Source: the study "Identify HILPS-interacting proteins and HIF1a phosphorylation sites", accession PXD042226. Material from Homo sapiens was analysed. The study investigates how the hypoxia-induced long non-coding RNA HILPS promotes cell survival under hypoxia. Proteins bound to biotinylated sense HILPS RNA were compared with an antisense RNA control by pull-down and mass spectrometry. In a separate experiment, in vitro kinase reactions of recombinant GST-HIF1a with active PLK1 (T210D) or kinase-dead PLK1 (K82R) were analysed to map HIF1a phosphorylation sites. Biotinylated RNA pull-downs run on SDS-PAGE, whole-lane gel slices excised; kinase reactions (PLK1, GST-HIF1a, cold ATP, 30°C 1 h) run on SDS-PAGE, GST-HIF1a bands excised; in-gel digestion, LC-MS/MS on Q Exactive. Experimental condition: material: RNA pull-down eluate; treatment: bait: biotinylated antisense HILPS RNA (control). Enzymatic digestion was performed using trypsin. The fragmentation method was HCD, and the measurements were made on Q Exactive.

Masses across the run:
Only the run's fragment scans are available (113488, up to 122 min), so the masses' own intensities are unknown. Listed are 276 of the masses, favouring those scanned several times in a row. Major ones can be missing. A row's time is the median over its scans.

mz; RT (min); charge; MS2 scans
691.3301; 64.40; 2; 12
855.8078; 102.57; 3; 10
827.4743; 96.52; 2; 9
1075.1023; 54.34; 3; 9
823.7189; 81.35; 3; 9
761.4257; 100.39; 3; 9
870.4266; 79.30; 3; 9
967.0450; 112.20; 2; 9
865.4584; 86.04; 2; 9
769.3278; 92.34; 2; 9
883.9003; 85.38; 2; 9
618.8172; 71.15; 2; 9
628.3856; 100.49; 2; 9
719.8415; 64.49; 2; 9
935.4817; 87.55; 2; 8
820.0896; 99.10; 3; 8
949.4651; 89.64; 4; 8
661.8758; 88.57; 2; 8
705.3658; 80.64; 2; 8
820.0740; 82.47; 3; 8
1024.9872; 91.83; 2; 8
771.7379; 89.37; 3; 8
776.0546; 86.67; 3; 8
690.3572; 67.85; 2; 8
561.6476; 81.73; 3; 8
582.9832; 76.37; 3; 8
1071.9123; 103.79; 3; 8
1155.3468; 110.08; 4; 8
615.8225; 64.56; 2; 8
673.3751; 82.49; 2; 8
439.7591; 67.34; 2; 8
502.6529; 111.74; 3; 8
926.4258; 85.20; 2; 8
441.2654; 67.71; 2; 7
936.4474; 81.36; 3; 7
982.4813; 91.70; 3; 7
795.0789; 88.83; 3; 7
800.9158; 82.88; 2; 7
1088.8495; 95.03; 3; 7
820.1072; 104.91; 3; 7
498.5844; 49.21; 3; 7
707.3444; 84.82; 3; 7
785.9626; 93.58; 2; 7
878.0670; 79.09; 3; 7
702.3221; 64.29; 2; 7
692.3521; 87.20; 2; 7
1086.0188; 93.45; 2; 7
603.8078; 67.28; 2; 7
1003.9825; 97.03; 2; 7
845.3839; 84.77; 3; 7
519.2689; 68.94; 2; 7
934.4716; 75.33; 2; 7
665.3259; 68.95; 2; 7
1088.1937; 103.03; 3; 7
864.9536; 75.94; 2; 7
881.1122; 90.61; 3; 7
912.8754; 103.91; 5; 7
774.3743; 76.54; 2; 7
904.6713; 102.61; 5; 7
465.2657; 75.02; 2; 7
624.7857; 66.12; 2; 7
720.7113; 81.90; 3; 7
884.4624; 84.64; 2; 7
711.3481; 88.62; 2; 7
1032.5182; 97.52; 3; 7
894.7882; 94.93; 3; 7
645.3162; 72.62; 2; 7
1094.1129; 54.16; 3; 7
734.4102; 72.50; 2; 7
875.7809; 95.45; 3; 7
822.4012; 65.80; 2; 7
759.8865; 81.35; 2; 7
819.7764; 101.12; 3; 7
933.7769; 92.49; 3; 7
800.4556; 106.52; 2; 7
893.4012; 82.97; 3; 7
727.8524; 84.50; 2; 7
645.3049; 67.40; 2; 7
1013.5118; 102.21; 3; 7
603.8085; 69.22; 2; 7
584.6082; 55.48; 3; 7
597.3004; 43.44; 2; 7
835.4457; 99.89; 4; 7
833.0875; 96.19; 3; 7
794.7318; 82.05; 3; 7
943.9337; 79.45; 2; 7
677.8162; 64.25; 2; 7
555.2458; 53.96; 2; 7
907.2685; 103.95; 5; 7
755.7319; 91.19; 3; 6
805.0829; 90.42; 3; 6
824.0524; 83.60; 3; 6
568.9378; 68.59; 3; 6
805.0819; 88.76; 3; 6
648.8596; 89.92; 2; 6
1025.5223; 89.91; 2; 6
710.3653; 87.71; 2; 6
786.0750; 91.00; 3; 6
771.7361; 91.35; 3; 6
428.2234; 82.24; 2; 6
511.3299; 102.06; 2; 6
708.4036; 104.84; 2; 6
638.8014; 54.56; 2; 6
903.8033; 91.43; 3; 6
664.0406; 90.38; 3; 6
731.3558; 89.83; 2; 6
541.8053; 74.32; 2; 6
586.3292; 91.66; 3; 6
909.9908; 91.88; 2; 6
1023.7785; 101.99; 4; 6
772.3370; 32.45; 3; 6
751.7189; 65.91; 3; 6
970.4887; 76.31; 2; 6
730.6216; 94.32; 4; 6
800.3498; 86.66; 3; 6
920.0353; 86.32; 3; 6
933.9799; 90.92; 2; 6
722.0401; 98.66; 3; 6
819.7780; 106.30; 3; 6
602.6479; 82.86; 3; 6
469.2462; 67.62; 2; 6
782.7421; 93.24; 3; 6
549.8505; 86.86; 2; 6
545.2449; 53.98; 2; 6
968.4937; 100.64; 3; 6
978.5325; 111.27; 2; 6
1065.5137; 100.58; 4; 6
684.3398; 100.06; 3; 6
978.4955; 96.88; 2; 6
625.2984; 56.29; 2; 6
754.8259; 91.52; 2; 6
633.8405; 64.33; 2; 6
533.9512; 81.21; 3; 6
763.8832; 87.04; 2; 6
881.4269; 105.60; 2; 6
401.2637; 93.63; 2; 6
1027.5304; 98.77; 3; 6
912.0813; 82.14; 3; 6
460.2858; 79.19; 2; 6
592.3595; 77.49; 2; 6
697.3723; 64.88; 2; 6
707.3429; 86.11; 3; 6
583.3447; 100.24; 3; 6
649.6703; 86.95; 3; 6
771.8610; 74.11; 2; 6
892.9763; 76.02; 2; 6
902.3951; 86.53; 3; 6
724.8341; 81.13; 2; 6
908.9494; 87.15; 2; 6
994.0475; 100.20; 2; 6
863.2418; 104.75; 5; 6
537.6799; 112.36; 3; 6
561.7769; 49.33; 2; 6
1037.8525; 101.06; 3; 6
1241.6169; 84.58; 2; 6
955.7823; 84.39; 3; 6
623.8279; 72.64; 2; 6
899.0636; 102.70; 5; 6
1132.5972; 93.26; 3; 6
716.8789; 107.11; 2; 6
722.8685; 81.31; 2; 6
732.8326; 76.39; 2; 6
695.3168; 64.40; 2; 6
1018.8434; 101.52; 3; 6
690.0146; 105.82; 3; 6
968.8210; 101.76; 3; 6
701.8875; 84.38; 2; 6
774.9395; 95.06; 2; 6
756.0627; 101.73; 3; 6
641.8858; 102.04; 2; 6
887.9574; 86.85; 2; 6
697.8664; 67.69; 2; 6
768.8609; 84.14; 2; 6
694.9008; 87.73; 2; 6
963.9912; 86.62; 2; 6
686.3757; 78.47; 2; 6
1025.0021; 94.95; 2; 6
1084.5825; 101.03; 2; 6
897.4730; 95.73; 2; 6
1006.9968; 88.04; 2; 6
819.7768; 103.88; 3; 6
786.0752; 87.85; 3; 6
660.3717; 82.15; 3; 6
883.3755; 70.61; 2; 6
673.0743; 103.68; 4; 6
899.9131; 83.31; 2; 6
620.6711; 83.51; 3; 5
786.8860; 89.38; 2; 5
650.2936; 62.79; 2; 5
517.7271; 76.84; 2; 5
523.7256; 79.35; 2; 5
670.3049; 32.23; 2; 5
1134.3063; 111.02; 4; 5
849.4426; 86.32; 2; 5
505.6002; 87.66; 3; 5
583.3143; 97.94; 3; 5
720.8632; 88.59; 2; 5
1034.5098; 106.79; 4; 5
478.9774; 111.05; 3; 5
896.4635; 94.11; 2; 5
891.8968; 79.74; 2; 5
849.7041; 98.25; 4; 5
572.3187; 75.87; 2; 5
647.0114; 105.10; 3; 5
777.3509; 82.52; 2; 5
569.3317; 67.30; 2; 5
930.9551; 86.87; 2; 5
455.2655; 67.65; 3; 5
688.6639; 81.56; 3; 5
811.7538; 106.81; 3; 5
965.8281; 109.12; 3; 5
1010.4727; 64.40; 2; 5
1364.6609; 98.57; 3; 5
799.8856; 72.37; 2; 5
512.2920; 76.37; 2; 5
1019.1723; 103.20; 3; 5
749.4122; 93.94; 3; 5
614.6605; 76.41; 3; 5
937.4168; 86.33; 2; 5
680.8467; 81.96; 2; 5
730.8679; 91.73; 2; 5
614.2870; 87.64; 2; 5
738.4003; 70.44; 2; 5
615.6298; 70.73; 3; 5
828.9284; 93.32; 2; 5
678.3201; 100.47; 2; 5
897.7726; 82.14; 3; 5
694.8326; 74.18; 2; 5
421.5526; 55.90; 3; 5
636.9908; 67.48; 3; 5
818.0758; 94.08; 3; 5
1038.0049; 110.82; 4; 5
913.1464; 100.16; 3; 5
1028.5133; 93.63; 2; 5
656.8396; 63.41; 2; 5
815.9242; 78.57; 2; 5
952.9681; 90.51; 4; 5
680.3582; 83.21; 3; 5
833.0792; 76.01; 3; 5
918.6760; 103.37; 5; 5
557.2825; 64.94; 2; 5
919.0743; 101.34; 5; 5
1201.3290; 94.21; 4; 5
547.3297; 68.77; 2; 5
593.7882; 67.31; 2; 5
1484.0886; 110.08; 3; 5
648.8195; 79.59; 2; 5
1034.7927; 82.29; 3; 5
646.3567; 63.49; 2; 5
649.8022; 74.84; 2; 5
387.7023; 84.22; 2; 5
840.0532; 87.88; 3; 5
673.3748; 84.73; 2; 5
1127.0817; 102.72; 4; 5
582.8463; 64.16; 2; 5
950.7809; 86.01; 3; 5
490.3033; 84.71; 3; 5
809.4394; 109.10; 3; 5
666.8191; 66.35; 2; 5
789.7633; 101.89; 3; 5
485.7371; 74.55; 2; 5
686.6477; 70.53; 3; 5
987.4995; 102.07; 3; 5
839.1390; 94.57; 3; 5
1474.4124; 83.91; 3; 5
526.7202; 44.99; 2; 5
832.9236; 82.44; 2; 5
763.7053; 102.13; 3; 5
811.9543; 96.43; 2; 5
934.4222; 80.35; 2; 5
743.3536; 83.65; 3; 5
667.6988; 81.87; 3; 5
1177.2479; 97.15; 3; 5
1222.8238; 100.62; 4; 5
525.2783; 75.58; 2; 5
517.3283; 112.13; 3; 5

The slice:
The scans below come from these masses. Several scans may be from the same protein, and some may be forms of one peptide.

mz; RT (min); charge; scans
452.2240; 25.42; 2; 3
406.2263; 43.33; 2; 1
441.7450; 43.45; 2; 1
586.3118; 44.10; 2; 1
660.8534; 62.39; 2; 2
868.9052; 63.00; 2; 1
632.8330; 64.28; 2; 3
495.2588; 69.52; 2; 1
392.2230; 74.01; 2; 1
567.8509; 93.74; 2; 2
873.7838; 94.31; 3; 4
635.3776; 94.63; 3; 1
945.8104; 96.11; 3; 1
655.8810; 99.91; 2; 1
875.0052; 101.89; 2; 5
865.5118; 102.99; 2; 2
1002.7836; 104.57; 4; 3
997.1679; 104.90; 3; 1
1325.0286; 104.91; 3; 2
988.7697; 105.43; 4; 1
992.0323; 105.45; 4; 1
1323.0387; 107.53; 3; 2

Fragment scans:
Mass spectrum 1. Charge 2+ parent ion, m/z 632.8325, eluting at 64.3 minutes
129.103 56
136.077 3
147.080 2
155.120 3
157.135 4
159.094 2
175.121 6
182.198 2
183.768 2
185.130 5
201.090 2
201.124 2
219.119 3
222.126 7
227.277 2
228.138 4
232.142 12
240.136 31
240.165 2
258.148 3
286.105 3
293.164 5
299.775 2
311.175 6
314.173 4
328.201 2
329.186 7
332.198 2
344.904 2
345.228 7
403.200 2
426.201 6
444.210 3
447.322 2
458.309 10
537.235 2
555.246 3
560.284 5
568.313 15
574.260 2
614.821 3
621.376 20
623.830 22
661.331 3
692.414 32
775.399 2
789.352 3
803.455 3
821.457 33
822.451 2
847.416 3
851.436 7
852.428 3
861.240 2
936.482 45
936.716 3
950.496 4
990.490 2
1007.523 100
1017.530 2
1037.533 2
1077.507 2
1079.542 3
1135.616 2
Best candidate: Q[+0.9840]KADEAYLIGR (99%)
Protein: Pyruvate carboxylase, mitochondrial (PC, P11498)
Annotated peaks: 136.077: imm. Y | 175.121: y_1 | 201.090: int(EA) | 232.142: y_2 | 240.136: b_2-H2O | 258.148: b_2 | 311.175: b_3-H2O | 328.201: y_3-NH3 | 329.186: b_3 | 345.228: y_3 | 426.201: b_4-H2O | 444.210: b_4 | 458.309: y_4 | 555.246: b_5-H2O | 568.313: y_10²⁺ | 621.376: y_5 | 623.830: parent-H2O²⁺ | 692.414: y_6 | 789.352: b_7-H2O | 803.455: y_7-H2O | 821.457: y_7 | 936.482: y_8 | 990.490: y_9-NH3 | 1007.523: y_9 | 1135.616: y_10

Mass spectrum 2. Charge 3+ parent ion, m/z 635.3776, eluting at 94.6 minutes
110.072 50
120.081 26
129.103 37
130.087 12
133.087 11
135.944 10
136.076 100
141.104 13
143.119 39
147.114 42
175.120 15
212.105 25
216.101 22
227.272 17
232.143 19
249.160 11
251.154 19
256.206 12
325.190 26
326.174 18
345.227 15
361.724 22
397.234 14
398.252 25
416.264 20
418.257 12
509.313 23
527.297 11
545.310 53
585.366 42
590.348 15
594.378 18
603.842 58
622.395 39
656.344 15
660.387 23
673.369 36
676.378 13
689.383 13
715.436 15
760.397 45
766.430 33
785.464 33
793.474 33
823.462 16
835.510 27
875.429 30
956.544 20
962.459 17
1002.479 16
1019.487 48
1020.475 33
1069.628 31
Best candidate: RGLAPVQAYLHIPDIIK (99%)
Protein: Pyruvate carboxylase, mitochondrial (PC, P11498)
Annotated peaks: 110.072: imm. H | 129.103: y_1-H2O | 130.087: y_1-NH3 | 136.076: imm. Y | 147.114: y_1 | 251.154: int(LH) | 325.190: int(PVQ) | 326.174: int(IPD) | 361.724: b_7²⁺ | 397.234: b_8²⁺ | 398.252: b_4 | 418.257: y_7²⁺ | 585.366: y_5 | 594.378: b_6 | 603.842: b_11²⁺ | 660.387: b_12²⁺ | 766.430: b_14²⁺ | 793.474: b_8 | 835.510: y_7 | 956.544: b_9 | 1069.628: b_10

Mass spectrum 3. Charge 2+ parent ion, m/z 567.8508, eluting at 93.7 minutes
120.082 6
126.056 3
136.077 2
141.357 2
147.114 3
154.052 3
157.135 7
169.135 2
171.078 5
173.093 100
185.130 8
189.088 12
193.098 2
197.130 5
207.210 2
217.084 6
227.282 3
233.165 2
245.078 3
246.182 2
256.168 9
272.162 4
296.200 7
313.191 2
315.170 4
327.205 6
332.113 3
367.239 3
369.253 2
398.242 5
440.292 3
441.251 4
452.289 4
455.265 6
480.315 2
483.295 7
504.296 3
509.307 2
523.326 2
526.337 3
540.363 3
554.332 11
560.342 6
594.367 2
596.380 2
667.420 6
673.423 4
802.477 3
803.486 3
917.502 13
Best candidate: AIAIAAGVPVVPG (99%)
Protein: Pyruvate carboxylase, mitochondrial (PC, P11498)
Annotated peaks: 157.135: a_2 | 169.135: int(VP-CO) | 173.093: y_2 | 185.130: b_2 | 197.130: int(VP) | 256.168: b_3 | 272.162: y_3 | 296.200: int(VPV) | 313.191: int(IAAG) | 327.205: int(AIAA) | 369.253: b_4 | 440.292: b_5 | 667.420: b_8

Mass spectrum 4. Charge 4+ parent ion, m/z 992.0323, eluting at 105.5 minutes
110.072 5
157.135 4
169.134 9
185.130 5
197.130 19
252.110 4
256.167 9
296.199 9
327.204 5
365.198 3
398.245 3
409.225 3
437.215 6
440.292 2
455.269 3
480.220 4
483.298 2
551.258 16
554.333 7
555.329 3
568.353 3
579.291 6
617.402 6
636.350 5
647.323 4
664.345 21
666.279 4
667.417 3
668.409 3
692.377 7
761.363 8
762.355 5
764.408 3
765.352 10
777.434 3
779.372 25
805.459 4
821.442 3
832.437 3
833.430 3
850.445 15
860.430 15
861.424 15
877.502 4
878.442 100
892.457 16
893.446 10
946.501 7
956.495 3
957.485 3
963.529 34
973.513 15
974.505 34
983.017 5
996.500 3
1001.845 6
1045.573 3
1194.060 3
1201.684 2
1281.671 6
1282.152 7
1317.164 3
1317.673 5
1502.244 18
Best candidate: AIAIAAGVPVVPGTDAPITSLHE[+14.0157]AHEFSNTYGFPIIFK (25%); alternatively AIAIAAGVPVVPGTDAPITSLHEAHE[+14.0157]FSNTYGFPIIFK (10%); alternatively none of these (65%)
Localization is not certain.
Protein: Pyruvate carboxylase, mitochondrial (PC, P11498), if the peptide is right
Annotated peaks for the leading candidate: 110.072: imm. H | 157.135: a_2 | 185.130: b_2 | 256.167: b_3 | 296.199: int(VPV) | 327.204: int(AIAA) | 440.292: b_5 | 568.353: b_7 | 617.402: y_5 | 667.417: b_8 | 850.445: y_14²⁺ | 878.442: y_23³⁺ | 957.485: y_16²⁺ | 1001.845: y_27³⁺ | 1281.671: y_22²⁺ | 1317.164: y_23²⁺ | 1317.673: y_23²⁺ M+1 | 1502.244: y_27²⁺

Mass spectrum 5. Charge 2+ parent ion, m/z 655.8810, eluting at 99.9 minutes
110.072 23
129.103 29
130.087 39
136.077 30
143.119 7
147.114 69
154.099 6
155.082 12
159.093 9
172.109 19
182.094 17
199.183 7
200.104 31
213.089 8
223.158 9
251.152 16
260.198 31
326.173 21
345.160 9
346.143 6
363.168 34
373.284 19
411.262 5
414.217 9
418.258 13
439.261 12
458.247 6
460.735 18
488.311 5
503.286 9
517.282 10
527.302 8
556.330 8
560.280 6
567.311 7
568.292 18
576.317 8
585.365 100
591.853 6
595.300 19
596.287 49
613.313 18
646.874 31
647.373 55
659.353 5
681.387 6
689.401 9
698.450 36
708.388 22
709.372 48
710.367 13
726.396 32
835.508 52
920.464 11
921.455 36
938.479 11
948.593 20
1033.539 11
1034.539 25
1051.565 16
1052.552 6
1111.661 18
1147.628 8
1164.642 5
Compared with scan 2, this peptide measures about 593.36 Da lighter. Recurring here: that scan's y_1, y_5, y_7 and y_7²⁺. Shifted by that mass: that scan's b_8 to 200.104 (b_2 here).
Best candidate: QAYLHIPDIIK (99%)
Protein: Pyruvate carboxylase, mitochondrial (PC, P11498)
Annotated peaks: 110.072: imm. H | 129.103: y_1-H2O | 130.087: y_1-NH3 | 136.077: imm. Y | 147.114: y_1 | 172.109: a_2 | 182.094: b_2-H2O | 200.104: b_2 | 213.089: int(PD) | 223.158: int(LH-CO) | 251.152: int(LH) | 260.198: y_2 | 326.173: int(IPD) | 345.160: b_3-H2O | 346.143: b_3-NH3 | 363.168: b_3 | 373.284: y_3 | 414.217: int(YLH) | 418.258: y_7²⁺ | 439.261: int(IPDI) | 458.247: b_4-H2O | 460.735: b_8-H2O²⁺ | 488.311: y_4 | 517.282: b_9-H2O²⁺ | 527.302: int(YLHI) | 556.330: y_9²⁺ | 585.365: y_5 | 591.853: y_10²⁺ | 595.300: b_5-H2O | 596.287: b_5-NH3 | 613.313: b_5 | 646.874: parent-H2O²⁺ | 647.373: parent-NH3²⁺ | 698.450: y_6 | 708.388: b_6-H2O | 709.372: b_6-NH3 | 726.396: b_6 | 835.508: y_7 | 920.464: b_8-H2O | 921.455: b_8-NH3 | 938.479: b_8 | 948.593: y_8 | 1034.539: b_9-NH3 | 1051.565: b_9 | 1111.661: y_9 | 1147.628: b_10-NH3 | 1164.642: b_10

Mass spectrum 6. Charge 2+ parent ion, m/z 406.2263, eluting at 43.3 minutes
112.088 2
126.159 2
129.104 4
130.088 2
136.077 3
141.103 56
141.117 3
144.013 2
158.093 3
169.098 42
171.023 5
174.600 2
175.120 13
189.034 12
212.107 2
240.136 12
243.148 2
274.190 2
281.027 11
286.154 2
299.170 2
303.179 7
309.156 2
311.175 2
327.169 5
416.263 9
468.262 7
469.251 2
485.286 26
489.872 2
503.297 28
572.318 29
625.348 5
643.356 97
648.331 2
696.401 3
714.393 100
Best candidate: PAASPNVR (99%)
Protein: Pyruvate carboxylase, mitochondrial (PC, P11498)
Annotated peaks: 112.088: imm. R-NH3 | 141.103: a_2 | 158.093: y_1-NH3 | 169.098: b_2 | 175.120: y_1 | 240.136: b_3 | 243.148: y_4²⁺ | 274.190: y_2 | 309.156: b_4-H2O | 311.175: int(PNV) | 327.169: b_4 | 468.262: y_4-NH3 | 485.286: y_4 | 572.318: y_5 | 625.348: y_6-H2O | 643.356: y_6 | 714.393: y_7

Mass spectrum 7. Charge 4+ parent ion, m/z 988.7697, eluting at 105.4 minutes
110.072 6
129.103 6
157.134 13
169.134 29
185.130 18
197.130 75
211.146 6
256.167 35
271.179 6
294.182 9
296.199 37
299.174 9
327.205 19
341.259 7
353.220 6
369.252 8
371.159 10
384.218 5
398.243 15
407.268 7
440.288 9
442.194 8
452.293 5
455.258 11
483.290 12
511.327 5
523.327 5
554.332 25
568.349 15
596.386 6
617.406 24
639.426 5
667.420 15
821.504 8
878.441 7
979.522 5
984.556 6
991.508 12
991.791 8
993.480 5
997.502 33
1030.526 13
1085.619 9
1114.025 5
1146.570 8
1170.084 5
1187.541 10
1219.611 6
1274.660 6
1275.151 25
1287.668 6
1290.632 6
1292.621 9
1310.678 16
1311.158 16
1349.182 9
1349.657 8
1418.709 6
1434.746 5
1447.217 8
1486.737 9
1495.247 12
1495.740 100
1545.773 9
Relative to scan 3, the neutral mass is about 2817.36 Da heavier. The peaks in common include that scan's b_2, b_3, b_4, b_5 and b_8.
Best candidate: AIAIAAGVPVVPGTDAPITSLHEAHEFSN[+0.9840]TYGFPIIFK (95%)
Protein: Pyruvate carboxylase, mitochondrial (PC, P11498)
Annotated peaks: 110.072: imm. H | 129.103: y_1-H2O | 157.134: a_2 | 169.134: int(VP-CO) | 185.130: b_2 | 197.130: int(VP) | 211.146: int(PI) | 256.167: b_3 | 294.182: y_2 | 296.199: int(VPV) | 299.174: int(AAGV) | 327.205: int(AIAA) | 341.259: a_4 | 353.220: int(GVPV) | 369.252: b_4 | 371.159: int(PGTD) | 407.268: y_3 | 440.288: b_5 | 442.194: int(PGTDA) | 511.327: b_6 | 568.349: b_7 | 617.406: y_5 | 639.426: a_8 | 667.420: b_8 | 821.504: y_7 | 984.556: y_8 | 997.502: y_27³⁺ | 1030.526: y_28³⁺ | 1085.619: y_9 | 1170.084: y_20²⁺ | 1275.151: y_22²⁺ | 1287.668: y_11 | 1310.678: y_23²⁺ | 1418.709: y_25²⁺ | 1434.746: y_12 | 1447.217: y_26²⁺ | 1486.737: y_27-H2O²⁺ | 1495.740: y_27²⁺ | 1545.773: y_13-H2O

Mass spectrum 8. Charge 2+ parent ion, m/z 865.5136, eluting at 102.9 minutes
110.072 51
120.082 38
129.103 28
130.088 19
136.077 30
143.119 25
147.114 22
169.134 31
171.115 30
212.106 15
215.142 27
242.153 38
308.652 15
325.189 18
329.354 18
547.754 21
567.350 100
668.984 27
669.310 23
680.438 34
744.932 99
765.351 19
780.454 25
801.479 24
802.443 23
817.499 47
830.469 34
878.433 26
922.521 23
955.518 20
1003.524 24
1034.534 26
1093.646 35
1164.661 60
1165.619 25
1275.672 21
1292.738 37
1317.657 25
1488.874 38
Best candidate: GLAPVQAYLHIPD[-18.0106]IIK (85%); alternatively none of these (15%)
Protein: Pyruvate carboxylase, mitochondrial (PC, P11498)
Annotated peaks: 110.072: imm. H | 129.103: y_1-H2O | 130.088: y_1-NH3 | 136.077: imm. Y | 143.119: a_2 | 147.114: y_1 | 171.115: b_2 | 242.153: b_3 | 325.189: int(PVQ) | 567.350: y_5 | 680.438: y_6 | 744.932: y_13²⁺ | 780.454: y_14²⁺ | 817.499: y_7 | 1093.646: y_9 | 1164.661: y_10 | 1292.738: y_11 | 1488.874: y_13

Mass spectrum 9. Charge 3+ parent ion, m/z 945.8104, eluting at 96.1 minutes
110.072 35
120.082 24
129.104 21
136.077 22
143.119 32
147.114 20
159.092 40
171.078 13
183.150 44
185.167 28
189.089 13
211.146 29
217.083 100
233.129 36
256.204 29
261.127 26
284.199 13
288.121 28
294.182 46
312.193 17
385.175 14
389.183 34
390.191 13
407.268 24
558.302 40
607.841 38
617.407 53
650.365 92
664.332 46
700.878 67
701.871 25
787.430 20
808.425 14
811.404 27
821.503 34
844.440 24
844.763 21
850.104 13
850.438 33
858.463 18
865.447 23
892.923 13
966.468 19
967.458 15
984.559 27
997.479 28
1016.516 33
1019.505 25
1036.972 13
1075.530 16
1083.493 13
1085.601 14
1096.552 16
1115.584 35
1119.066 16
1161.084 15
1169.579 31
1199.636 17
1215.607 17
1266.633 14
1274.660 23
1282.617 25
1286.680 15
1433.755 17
Compared with scan 7, the neutral mass is about 1116.64 Da lighter. Shared peaks include that scan's y_2, y_3, y_5, y_7, y_8 and y_9.
Best candidate: TDAPITSLHEAHEFSNTYGFPIIFK (99%)
Protein: Pyruvate carboxylase, mitochondrial (PC, P11498)
Annotated peaks: 110.072: imm. H | 120.082: imm. F | 129.104: y_1-H2O | 136.077: imm. Y | 147.114: y_1 | 189.089: a_2 | 217.083: b_2 | 288.121: b_3 | 294.182: y_2 | 312.193: int(PIT) | 385.175: b_4 | 407.268: y_3 | 617.407: y_5 | 821.503: y_7 | 850.104: y_22³⁺ | 850.438: y_14²⁺ | 984.559: y_8 | 1075.530: y_18²⁺ | 1085.601: y_9 | 1119.066: y_19²⁺ | 1161.084: y_20-NH3²⁺ | 1169.579: y_20²⁺ | 1199.636: y_10 | 1274.660: y_22²⁺ | 1286.680: y_11 | 1433.755: y_12

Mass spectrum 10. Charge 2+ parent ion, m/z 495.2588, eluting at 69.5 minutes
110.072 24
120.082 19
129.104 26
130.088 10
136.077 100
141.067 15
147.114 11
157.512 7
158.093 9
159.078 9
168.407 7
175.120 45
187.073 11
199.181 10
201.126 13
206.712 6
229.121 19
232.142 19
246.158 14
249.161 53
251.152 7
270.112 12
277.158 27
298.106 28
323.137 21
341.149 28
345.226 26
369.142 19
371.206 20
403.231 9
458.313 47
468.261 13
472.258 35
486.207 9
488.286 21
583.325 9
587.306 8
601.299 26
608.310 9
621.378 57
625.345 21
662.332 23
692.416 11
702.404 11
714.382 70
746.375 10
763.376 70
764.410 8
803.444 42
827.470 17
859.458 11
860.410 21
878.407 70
Relative to scan 1, this peptide measures about 275.15 Da lighter. The peaks in common include scan 1's y_1, y_2, y_3, y_4, y_5 and y_6.
Best candidate: ADE[-18.0106]AYLIGR (90%)
Protein: Pyruvate carboxylase, mitochondrial (PC, P11498)
Annotated peaks: 136.077: imm. Y | 158.093: y_1-NH3 | 159.078: a_2 | 175.120: y_1 | 187.073: b_2 | 232.142: y_2 | 270.112: a_3 | 298.106: b_3 | 341.149: a_4 | 345.226: y_3 | 369.142: b_4 | 458.313: y_4 | 621.378: y_5 | 692.416: y_6 | 803.444: y_7

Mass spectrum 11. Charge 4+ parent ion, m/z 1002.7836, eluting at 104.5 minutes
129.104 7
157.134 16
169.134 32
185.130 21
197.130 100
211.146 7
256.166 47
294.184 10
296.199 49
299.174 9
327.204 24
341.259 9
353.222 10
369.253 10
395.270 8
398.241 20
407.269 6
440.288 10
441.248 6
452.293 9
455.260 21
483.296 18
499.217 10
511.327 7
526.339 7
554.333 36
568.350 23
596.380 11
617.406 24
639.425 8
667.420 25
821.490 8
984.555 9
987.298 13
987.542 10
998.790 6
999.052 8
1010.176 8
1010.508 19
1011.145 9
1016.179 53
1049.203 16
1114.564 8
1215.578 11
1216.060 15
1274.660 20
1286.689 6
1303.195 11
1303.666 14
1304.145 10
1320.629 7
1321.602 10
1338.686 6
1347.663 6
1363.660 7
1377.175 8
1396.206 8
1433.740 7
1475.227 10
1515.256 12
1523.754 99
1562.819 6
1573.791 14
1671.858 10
Best candidate: AIAIAAGVPVVPGTD[+57.0215]APITSLHEAHEFSNTYGFPIIFK (20%); alternatively AIAIAAGVPVVPGTDAPITSLHEAH[+57.0215]EFSNTYGFPIIFK (15%); alternatively AIAIAAGVPVVPGTDAPITSLH[+57.0215]EAHEFSNTYGFPIIFK (15%); alternatively AIAIAAGVPVVPGTDAPITSLHE[+57.0215]AHEFSNTYGFPIIFK (10%); alternatively none of these (40%)
Localization is not certain.
Protein: Pyruvate carboxylase, mitochondrial (PC, P11498), if the peptide is right
Annotated peaks for the leading candidate: 129.104: y_1-H2O | 157.134: a_2 | 169.134: int(VP-CO) | 185.130: b_2 | 197.130: int(VP) | 211.146: int(PI) | 256.166: b_3 | 294.184: y_2 | 296.199: int(VPV) | 299.174: int(AAGV) | 327.204: int(AIAA) | 341.259: a_4 | 353.222: int(GVPV) | 369.253: b_4 | 395.270: int(VPVV) | 407.269: y_3 | 440.288: b_5 | 499.217: int(PGTD[+57.0215]A) | 511.327: b_6 | 568.350: b_7 | 617.406: y_5 | 639.425: a_8 | 667.420: b_8 | 821.490: y_7 | 984.555: y_8 | 1010.508: y_17-NH3²⁺ | 1016.179: y_27³⁺ | 1049.203: y_28³⁺ | 1114.564: y_30³⁺ | 1274.660: y_22²⁺ | 1286.689: y_11 | 1396.206: y_24²⁺ | 1433.740: y_12 | 1475.227: y_26²⁺ | 1515.256: y_27-NH3²⁺ | 1523.754: y_27²⁺ | 1562.819: y_13

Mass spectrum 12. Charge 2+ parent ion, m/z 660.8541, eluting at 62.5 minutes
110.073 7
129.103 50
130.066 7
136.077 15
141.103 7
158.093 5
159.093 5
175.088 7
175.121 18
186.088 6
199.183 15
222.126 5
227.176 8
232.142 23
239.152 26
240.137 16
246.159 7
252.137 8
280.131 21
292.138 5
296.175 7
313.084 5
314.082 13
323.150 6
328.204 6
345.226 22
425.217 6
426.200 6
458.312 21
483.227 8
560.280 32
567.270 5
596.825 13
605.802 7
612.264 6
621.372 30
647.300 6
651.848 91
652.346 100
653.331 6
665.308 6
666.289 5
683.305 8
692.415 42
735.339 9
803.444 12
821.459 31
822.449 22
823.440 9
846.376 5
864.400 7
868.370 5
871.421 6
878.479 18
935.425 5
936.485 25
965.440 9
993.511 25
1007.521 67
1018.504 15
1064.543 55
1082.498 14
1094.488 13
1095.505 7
Relative to scan 1, the neutral mass is about 56.04 Da heavier. The peaks in common include that scan's y_1, y_2, y_3, y_4, y_5 and y_6.
Best candidate: QKADE[+57.0215]AYLIGR (60%); alternatively QKAD[+57.0215]EAYLIGR (15%); alternatively none of these (25%)
Localization is not certain.
Protein: Pyruvate carboxylase, mitochondrial (PC, P11498), if the peptide is right
Annotated peaks for the leading candidate: 136.077: imm. Y | 158.093: y_1-NH3 | 175.121: y_1 | 199.183: int(LI-CO) | 227.176: int(LI) | 232.142: y_2 | 239.152: b_2-H2O | 240.137: b_2-NH3 | 328.204: b_3 | 345.226: y_3 | 425.217: b_4-H2O | 426.200: b_4-NH3 | 458.312: y_4 | 596.825: y_10²⁺ | 612.264: b_5-NH3 | 621.372: y_5 | 651.848: parent-H2O²⁺ | 652.346: parent-NH3²⁺ | 683.305: b_6-NH3 | 692.415: y_6 | 846.376: b_7-NH3 | 878.479: y_7 | 993.511: y_8 | 1064.543: y_9

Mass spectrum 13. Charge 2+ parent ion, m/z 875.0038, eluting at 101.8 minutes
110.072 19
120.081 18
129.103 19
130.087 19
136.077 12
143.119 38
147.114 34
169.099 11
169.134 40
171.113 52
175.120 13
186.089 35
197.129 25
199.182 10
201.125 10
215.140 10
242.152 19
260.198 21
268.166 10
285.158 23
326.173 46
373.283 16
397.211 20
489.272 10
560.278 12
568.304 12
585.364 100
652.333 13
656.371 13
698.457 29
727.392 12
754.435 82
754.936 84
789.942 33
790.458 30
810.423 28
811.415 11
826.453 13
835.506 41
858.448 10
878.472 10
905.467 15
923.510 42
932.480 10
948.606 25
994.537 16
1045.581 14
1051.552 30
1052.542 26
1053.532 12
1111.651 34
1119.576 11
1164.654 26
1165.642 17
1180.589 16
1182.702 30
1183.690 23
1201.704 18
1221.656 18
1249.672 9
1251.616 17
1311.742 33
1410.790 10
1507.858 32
Compared with scan 8, the neutral mass is about 18.98 Da heavier. The peaks in common include scan 8's b_2, b_3 and y_1. Moved by the same mass, divided by the ion's charge: that scan's y_11 to 1311.742, y_13 to 1507.858, y_13²⁺ to 754.435, y_14²⁺ to 789.942.
Best candidate: GLAPVQ[+0.9840]AYLHIPDIIK (98%)
Protein: Pyruvate carboxylase, mitochondrial (PC, P11498)
Annotated peaks: 110.072: imm. H | 129.103: y_1-H2O | 130.087: y_1-NH3 | 136.077: imm. Y | 143.119: a_2 | 147.114: y_1 | 169.099: int(AP) | 169.134: int(PV-CO) | 171.113: b_2 | 197.129: int(PV) | 242.152: b_3 | 260.198: y_2 | 268.166: int(APV) | 326.173: int(PVQ[+0.9840]) | 373.283: y_3 | 397.211: int(APVQ[+0.9840]) | 585.364: y_5 | 656.371: y_11²⁺ | 698.457: y_6 | 754.435: y_13²⁺ | 754.936: y_13²⁺ M+1 | 789.942: y_14²⁺ | 835.506: y_7 | 948.606: y_8 | 1051.552: b_10 | 1111.651: y_9 | 1164.654: b_11 | 1165.642: y_10-NH3 | 1182.702: y_10 | 1311.742: y_11 | 1410.790: y_12 | 1507.858: y_13

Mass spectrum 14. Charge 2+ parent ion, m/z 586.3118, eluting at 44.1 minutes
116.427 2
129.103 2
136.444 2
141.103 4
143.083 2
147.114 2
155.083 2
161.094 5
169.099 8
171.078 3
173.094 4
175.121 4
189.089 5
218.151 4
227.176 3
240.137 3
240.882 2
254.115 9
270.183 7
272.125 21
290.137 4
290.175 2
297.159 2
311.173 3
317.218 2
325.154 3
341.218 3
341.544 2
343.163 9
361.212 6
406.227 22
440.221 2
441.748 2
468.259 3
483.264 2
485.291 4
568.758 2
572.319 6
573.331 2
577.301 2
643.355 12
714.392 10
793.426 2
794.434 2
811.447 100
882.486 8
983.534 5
Compared with scan 6, this peptide measures about 360.17 Da heavier. Shared peaks include that scan's y_1, y_4, y_5, y_6 and y_7.
Best candidate: TSTAPAASPNVR (99%)
Protein: Pyruvate carboxylase, mitochondrial (PC, P11498)
Annotated peaks: 141.103: int(AP-CO) | 143.083: int(AA) | 155.083: int(TA-H2O) | 161.094: a_2 | 169.099: int(AP) | 171.078: b_2-H2O | 173.094: int(TA) | 175.121: y_1 | 189.089: b_2 | 240.137: int(APA) | 272.125: b_3-H2O | 290.137: b_3 | 311.173: int(PNV) | 343.163: b_4-H2O | 406.227: y_8²⁺ | 440.221: b_5-H2O | 441.748: y_9²⁺ | 468.259: y_4-NH3 | 483.264: y_10-H2O²⁺ | 485.291: y_4 | 572.319: y_5 | 577.301: parent-H2O²⁺ | 643.355: y_6 | 714.392: y_7 | 793.426: y_8-H2O | 811.447: y_8 | 882.486: y_9 | 983.534: y_10

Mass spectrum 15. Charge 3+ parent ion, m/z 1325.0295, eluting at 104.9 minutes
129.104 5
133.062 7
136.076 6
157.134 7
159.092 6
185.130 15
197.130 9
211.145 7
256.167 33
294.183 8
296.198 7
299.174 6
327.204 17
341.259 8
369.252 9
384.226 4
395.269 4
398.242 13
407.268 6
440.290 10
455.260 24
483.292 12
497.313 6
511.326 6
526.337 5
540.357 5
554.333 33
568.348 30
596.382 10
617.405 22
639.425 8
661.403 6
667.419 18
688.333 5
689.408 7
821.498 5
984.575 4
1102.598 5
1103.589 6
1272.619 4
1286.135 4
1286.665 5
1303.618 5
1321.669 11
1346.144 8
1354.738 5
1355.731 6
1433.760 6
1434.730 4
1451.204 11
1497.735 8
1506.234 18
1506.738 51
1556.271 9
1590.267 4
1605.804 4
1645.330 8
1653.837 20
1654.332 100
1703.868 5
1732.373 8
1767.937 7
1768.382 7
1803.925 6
Best candidate: AIAIAAGVPVVPGTDAPITSLHEAHEFSNTYGFPIIFK plus a sodium ion in place of a proton (+21.982 Da), site not determined (40%); alternatively none of these (60%)
Protein: Pyruvate carboxylase, mitochondrial (PC, P11498), if the peptide is right
Annotated peaks: 129.104: y_1-H2O | 136.076: imm. Y | 157.134: a_2 | 185.130: b_2 | 256.167: b_3 | 294.183: y_2 | 296.198: int(VPV) | 299.174: int(AAGV) | 327.204: int(AIAA) | 341.259: a_4 | 369.252: b_4 | 395.269: int(VPVV) | 407.268: y_3 | 440.290: b_5 | 511.326: b_6 | 540.357: a_7 | 568.348: b_7 | 617.405: y_5 | 639.425: a_8 | 667.419: b_8 | 821.498: y_7 | 1433.760: y_12 | 1497.735: y_27-NH3²⁺ | 1506.234: y_27²⁺ | 1506.738: y_27²⁺ M+1 | 1645.330: y_30-NH3²⁺ | 1653.837: y_30²⁺

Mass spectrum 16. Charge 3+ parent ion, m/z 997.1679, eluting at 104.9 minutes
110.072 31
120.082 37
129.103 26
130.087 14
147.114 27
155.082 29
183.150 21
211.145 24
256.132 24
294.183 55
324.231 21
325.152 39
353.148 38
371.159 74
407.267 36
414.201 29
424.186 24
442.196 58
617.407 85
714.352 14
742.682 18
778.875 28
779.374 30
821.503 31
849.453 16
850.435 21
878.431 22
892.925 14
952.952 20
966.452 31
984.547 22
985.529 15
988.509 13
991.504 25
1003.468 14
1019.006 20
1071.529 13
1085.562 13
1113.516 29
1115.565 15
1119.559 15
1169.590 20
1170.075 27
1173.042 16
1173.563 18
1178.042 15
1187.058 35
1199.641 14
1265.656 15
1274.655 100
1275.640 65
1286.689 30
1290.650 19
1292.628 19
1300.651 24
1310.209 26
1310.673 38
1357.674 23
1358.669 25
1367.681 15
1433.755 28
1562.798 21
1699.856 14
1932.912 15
Compared with scan 9, this peptide measures about 154.07 Da heavier. Recurring here: that scan's y_7, y_8, y_10, y_11, y_12, y_14²⁺, y_20²⁺ and y_22²⁺. Shifted by that mass: that scan's b_2 to 371.159 (b_4 here), b_3 to 442.196 (b_5 here).
Best candidate: PGTDAPITSLHEAHEFSNTYGFPIIFK (99%)
Protein: Pyruvate carboxylase, mitochondrial (PC, P11498)
Annotated peaks: 110.072: imm. H | 120.082: imm. F | 129.103: y_1-H2O | 130.087: y_1-NH3 | 147.114: y_1 | 155.082: b_2 | 183.150: int(PI-CO) | 211.145: int(PI) | 256.132: b_3 | 294.183: y_2 | 324.231: int(PII) | 353.148: b_4-H2O | 371.159: b_4 | 407.267: y_3 | 414.201: a_5 | 424.186: b_5-H2O | 442.196: b_5 | 617.407: y_5 | 714.352: b_14²⁺ | 778.875: b_15²⁺ | 779.374: b_15²⁺ M+1 | 821.503: y_7 | 850.435: y_14²⁺ | 952.952: b_18²⁺ | 984.547: y_8 | 991.504: parent-NH3³⁺ | 1003.468: b_19²⁺ | 1019.006: y_17²⁺ | 1113.516: b_21²⁺ | 1169.590: y_20²⁺ | 1178.042: b_22-H2O²⁺ | 1187.058: b_22²⁺ | 1199.641: y_10 | 1265.656: y_22-H2O²⁺ | 1274.655: y_22²⁺ | 1286.689: y_11 | 1290.650: b_13 | 1358.669: y_24-H2O²⁺ | 1367.681: y_24²⁺ | 1433.755: y_12 | 1562.798: y_13 | 1699.856: y_14

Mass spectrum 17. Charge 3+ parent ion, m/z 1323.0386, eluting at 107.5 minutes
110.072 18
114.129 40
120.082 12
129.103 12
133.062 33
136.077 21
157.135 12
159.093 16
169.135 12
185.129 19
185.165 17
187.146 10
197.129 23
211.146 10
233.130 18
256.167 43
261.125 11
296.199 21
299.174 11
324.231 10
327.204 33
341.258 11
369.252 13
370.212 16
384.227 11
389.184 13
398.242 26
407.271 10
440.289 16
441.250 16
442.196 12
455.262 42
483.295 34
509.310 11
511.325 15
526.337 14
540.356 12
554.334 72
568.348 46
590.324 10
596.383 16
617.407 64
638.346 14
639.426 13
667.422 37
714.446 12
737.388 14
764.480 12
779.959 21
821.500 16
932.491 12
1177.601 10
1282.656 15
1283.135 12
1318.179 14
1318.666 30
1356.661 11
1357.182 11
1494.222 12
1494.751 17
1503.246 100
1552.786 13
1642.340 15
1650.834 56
Best candidate: AIAIAAGVPVVPGTDAPITSLHEAH[+15.9949]EFSNTYGFPIIFK (15%); alternatively AIAIAAGVPVVPGTDAPITSLH[+15.9949]EAHEFSNTYGFPIIFK (15%); alternatively none of these (70%)
Localization is not certain.
Protein: Pyruvate carboxylase, mitochondrial (PC, P11498), if the peptide is right
Annotated peaks for the leading candidate: 110.072: imm. H | 120.082: imm. F | 129.103: y_1-H2O | 136.077: imm. Y | 157.135: a_2 | 169.135: int(VP-CO) | 185.129: b_2 | 197.129: int(VP) | 211.146: int(PI) | 256.167: b_3 | 296.199: int(VPV) | 299.174: int(AAGV) | 324.231: int(PII) | 327.204: int(AIAA) | 341.258: a_4 | 369.252: b_4 | 407.271: y_3 | 440.289: b_5 | 442.196: int(PGTDA) | 511.325: b_6 | 540.356: a_7 | 568.348: b_7 | 617.407: y_5 | 639.426: a_8 | 667.422: b_8 | 764.480: b_9 | 821.500: y_7 | 1177.601: y_20²⁺ | 1282.656: y_22²⁺ | 1318.179: y_23²⁺ | 1494.222: y_27-H2O²⁺ | 1494.751: y_27-NH3²⁺ | 1503.246: y_27²⁺ | 1552.786: y_28²⁺ | 1642.340: y_30-NH3²⁺ | 1650.834: y_30²⁺

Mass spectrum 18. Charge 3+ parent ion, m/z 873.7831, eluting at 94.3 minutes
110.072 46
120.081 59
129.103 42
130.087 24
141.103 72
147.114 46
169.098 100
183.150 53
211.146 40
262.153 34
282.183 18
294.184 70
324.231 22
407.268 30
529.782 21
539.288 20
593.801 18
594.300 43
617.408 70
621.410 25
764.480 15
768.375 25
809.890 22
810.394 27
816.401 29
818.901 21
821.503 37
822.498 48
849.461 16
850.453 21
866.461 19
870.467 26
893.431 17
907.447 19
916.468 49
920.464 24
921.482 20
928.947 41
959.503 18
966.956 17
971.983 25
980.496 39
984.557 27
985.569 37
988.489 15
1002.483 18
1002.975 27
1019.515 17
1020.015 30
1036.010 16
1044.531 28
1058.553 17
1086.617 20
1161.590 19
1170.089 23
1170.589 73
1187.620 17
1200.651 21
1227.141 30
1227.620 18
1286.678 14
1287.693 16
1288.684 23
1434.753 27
Compared with scan 9, this peptide measures about 216.08 Da lighter. Recurring here: that scan's y_1, y_2, y_3, y_5, y_7, y_8 and y_11. Shifted by that mass: that scan's b_4 to 169.098 (b_2 here).
Best candidate: APITSLHEAHEFSNTYGFPIIFK (99%)
Protein: Pyruvate carboxylase, mitochondrial (PC, P11498)
Annotated peaks: 110.072: imm. H | 120.081: imm. F | 129.103: y_1-H2O | 130.087: y_1-NH3 | 141.103: a_2 | 147.114: y_1 | 169.098: b_2 | 282.183: b_3 | 294.184: y_2 | 324.231: int(PII) | 407.268: y_3 | 593.801: b_11²⁺ | 617.408: y_5 | 764.480: y_6 | 809.890: b_15-NH3²⁺ | 810.394: b_15-NH3²⁺ M+1 | 821.503: y_7 | 849.461: b_8 | 984.557: y_8 | 1286.678: y_11 | 1287.693: y_11 M+1

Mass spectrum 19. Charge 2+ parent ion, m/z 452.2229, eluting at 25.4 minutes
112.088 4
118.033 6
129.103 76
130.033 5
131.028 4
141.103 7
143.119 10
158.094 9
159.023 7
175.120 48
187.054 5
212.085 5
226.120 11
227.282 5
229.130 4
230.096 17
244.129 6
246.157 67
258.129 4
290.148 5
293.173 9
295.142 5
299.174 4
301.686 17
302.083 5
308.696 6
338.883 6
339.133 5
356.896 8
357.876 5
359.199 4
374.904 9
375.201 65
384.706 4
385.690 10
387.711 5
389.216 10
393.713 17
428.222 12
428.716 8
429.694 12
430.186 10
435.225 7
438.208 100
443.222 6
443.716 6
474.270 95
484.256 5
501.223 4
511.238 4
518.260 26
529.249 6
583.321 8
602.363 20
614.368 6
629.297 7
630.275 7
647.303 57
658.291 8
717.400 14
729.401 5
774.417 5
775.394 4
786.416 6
Best candidate: no peptide assigned

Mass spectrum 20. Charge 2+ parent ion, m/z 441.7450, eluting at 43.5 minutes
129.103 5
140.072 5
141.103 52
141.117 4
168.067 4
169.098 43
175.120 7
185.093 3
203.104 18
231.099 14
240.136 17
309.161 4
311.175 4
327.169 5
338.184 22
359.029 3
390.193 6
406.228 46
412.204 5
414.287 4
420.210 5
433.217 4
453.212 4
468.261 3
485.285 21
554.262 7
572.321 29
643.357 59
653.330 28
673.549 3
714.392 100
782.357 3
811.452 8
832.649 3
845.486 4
Relative to scan 6, the neutral mass is about 71.04 Da heavier. Shared peaks include that scan's y_1, y_4, y_5, y_6 and y_7. Moved by the same mass: that scan's b_2 to 240.136 (b_3 here), b_3 to 311.175 (b_4 here).
Best candidate: APAASPNVR (99%)
Protein: Pyruvate carboxylase, mitochondrial (PC, P11498)
Annotated peaks: 141.103: a_2 | 169.098: b_2 | 175.120: y_1 | 185.093: int(SP) | 240.136: b_3 | 311.175: b_4 | 327.169: int(PAAS) | 406.228: y_8²⁺ | 468.261: y_4-NH3 | 485.285: y_4 | 572.321: y_5 | 643.357: y_6 | 714.392: y_7 | 811.452: y_8

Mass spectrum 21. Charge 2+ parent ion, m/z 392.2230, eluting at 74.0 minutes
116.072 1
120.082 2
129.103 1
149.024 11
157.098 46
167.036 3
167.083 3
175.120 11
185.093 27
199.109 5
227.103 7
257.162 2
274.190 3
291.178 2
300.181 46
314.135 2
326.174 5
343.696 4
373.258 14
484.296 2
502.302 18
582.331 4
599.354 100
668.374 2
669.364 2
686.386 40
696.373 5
Best candidate: PSPEVVR (99%)
Protein: Pyruvate carboxylase, mitochondrial (PC, P11498)
Annotated peaks: 157.098: a_2 | 167.083: b_2-H2O | 175.120: y_1 | 185.093: b_2 | 199.109: int(PE-CO) | 227.103: int(PE) | 257.162: y_2-NH3 | 274.190: y_2 | 291.178: y_5-H2O²⁺ | 300.181: y_5²⁺ | 314.135: int(SPE) | 326.174: int(PEV) | 343.696: y_6²⁺ | 373.258: y_3 | 484.296: y_4-H2O | 502.302: y_4 | 582.331: y_5-NH3 | 599.354: y_5 | 668.374: y_6-H2O | 669.364: y_6-NH3 | 686.386: y_6

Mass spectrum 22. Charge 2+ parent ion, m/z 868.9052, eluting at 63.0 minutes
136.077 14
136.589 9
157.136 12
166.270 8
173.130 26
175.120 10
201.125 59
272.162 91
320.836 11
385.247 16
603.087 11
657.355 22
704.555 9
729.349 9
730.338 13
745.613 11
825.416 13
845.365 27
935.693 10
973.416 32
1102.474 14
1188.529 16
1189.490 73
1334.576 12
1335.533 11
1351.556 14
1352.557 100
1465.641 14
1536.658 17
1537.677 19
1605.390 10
Best candidate: TVAIYSEQDTGQ[+0.9840]MHR (90%)
Protein: Pyruvate carboxylase, mitochondrial (PC, P11498)
Annotated peaks: 136.077: imm. Y | 173.130: a_2 | 175.120: y_1 | 201.125: b_2 | 272.162: b_3 | 385.247: b_4 | 730.338: y_6 | 845.365: y_7 | 973.416: y_8 | 1102.474: y_9 | 1189.490: y_10 | 1334.576: y_11-H2O | 1335.533: y_11-NH3 | 1352.557: y_11 | 1465.641: y_12 | 1536.658: y_13

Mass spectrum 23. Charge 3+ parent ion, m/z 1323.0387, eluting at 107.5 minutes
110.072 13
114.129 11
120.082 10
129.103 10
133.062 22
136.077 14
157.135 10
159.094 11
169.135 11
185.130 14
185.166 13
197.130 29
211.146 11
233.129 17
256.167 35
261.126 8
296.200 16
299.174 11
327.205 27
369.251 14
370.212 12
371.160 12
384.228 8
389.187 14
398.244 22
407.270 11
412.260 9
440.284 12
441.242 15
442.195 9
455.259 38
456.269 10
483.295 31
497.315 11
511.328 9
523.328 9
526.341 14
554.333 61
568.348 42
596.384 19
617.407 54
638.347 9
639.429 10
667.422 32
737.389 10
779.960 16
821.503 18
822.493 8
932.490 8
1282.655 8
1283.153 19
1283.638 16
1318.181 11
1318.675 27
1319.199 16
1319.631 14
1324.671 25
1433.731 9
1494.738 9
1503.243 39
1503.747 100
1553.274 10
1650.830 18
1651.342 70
Best candidate: AIAIAAGVPVVPGTDAPITSLH[+15.9949]EAHEFSNTYGFPIIFK (15%); alternatively AIAIAAGVPVVPGTDAPITSLHEAH[+15.9949]EFSNTYGFPIIFK (15%); alternatively AIAIAAGVPVVPGTDAP[+15.9949]ITSLHEAHEFSNTYGFPIIFK (5%); alternatively none of these (65%)
Localization is not certain.
Protein: Pyruvate carboxylase, mitochondrial (PC, P11498), if the peptide is right
Annotated peaks for the leading candidate: 110.072: imm. H | 120.082: imm. F | 129.103: y_1-H2O | 136.077: imm. Y | 157.135: a_2 | 185.130: b_2 | 256.167: b_3 | 296.200: int(VPV) | 299.174: int(AAGV) | 327.205: int(AIAA) | 369.251: b_4 | 371.160: int(PGTD) | 407.270: y_3 | 440.284: b_5 | 442.195: int(PGTDA) | 511.328: b_6 | 568.348: b_7 | 617.407: y_5 | 667.422: b_8 | 821.503: y_7 | 1282.655: y_22²⁺ | 1283.153: y_22²⁺ M+1 | 1318.181: y_23²⁺ | 1318.675: y_23²⁺ M+1 | 1433.731: y_12 | 1494.738: y_27-NH3²⁺ | 1503.243: y_27²⁺ | 1503.747: y_27²⁺ M+1 | 1650.830: y_30²⁺

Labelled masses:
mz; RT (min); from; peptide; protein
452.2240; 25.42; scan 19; unlabelled; -
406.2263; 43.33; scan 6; PAASPNVR; PC
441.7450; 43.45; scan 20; APAASPNVR; PC
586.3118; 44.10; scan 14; TSTAPAASPNVR; PC
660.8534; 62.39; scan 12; QKADE[+57.0215]AYLIGR (uncertain); PC, if the peptide is right
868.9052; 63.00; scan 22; TVAIYSEQDTGQ[+0.9840]MHR; PC
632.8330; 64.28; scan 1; Q[+0.9840]KADEAYLIGR; PC
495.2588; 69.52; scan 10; ADE[-18.0106]AYLIGR; PC
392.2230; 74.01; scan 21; PSPEVVR; PC
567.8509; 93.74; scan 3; AIAIAAGVPVVPG; PC
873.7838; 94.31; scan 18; APITSLHEAHEFSNTYGFPIIFK; PC
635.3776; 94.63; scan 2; RGLAPVQAYLHIPDIIK; PC
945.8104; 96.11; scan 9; TDAPITSLHEAHEFSNTYGFPIIFK; PC
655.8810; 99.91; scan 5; QAYLHIPDIIK; PC
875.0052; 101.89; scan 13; GLAPVQ[+0.9840]AYLHIPDIIK; PC
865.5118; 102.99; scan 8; GLAPVQAYLHIPD[-18.0106]IIK; PC
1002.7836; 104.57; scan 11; AIAIAAGVPVVPGTD[+57.0215]APITSLHEAHEFSNTYGFPIIFK (only a guess); PC, if the peptide is right
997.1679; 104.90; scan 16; PGTDAPITSLHEAHEFSNTYGFPIIFK; PC
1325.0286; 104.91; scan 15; AIAIAAGVPVVPGTDAPITSLHEAHEFSNTYGFPIIFK with a sodium ion in place of a proton (+21.982 Da); the site is not settled (only a guess); PC, if the peptide is right
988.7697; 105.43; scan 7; AIAIAAGVPVVPGTDAPITSLHEAHEFSN[+0.9840]TYGFPIIFK; PC
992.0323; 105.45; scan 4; AIAIAAGVPVVPGTDAPITSLHE[+14.0157]AHEFSNTYGFPIIFK (only a guess); PC, if the peptide is right
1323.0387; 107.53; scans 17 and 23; AIAIAAGVPVVPGTDAPITSLHEAH[+15.9949]EFSNTYGFPIIFK (only a guess); PC, if the peptide is right

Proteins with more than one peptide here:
- Scans 1, 2, 3, 5, 6, 7, 8, 9, 10, 13, 14, 16, 18, 20, 21 and 22: 15 peptides of Pyruvate carboxylase, mitochondrial (PC, P11498). These scans cover residues 19-30, 63-104, 141-147 and 157-194 of its 1178 residues. Scans 4, 11, 12, 15, 17 and 23 may belong here too.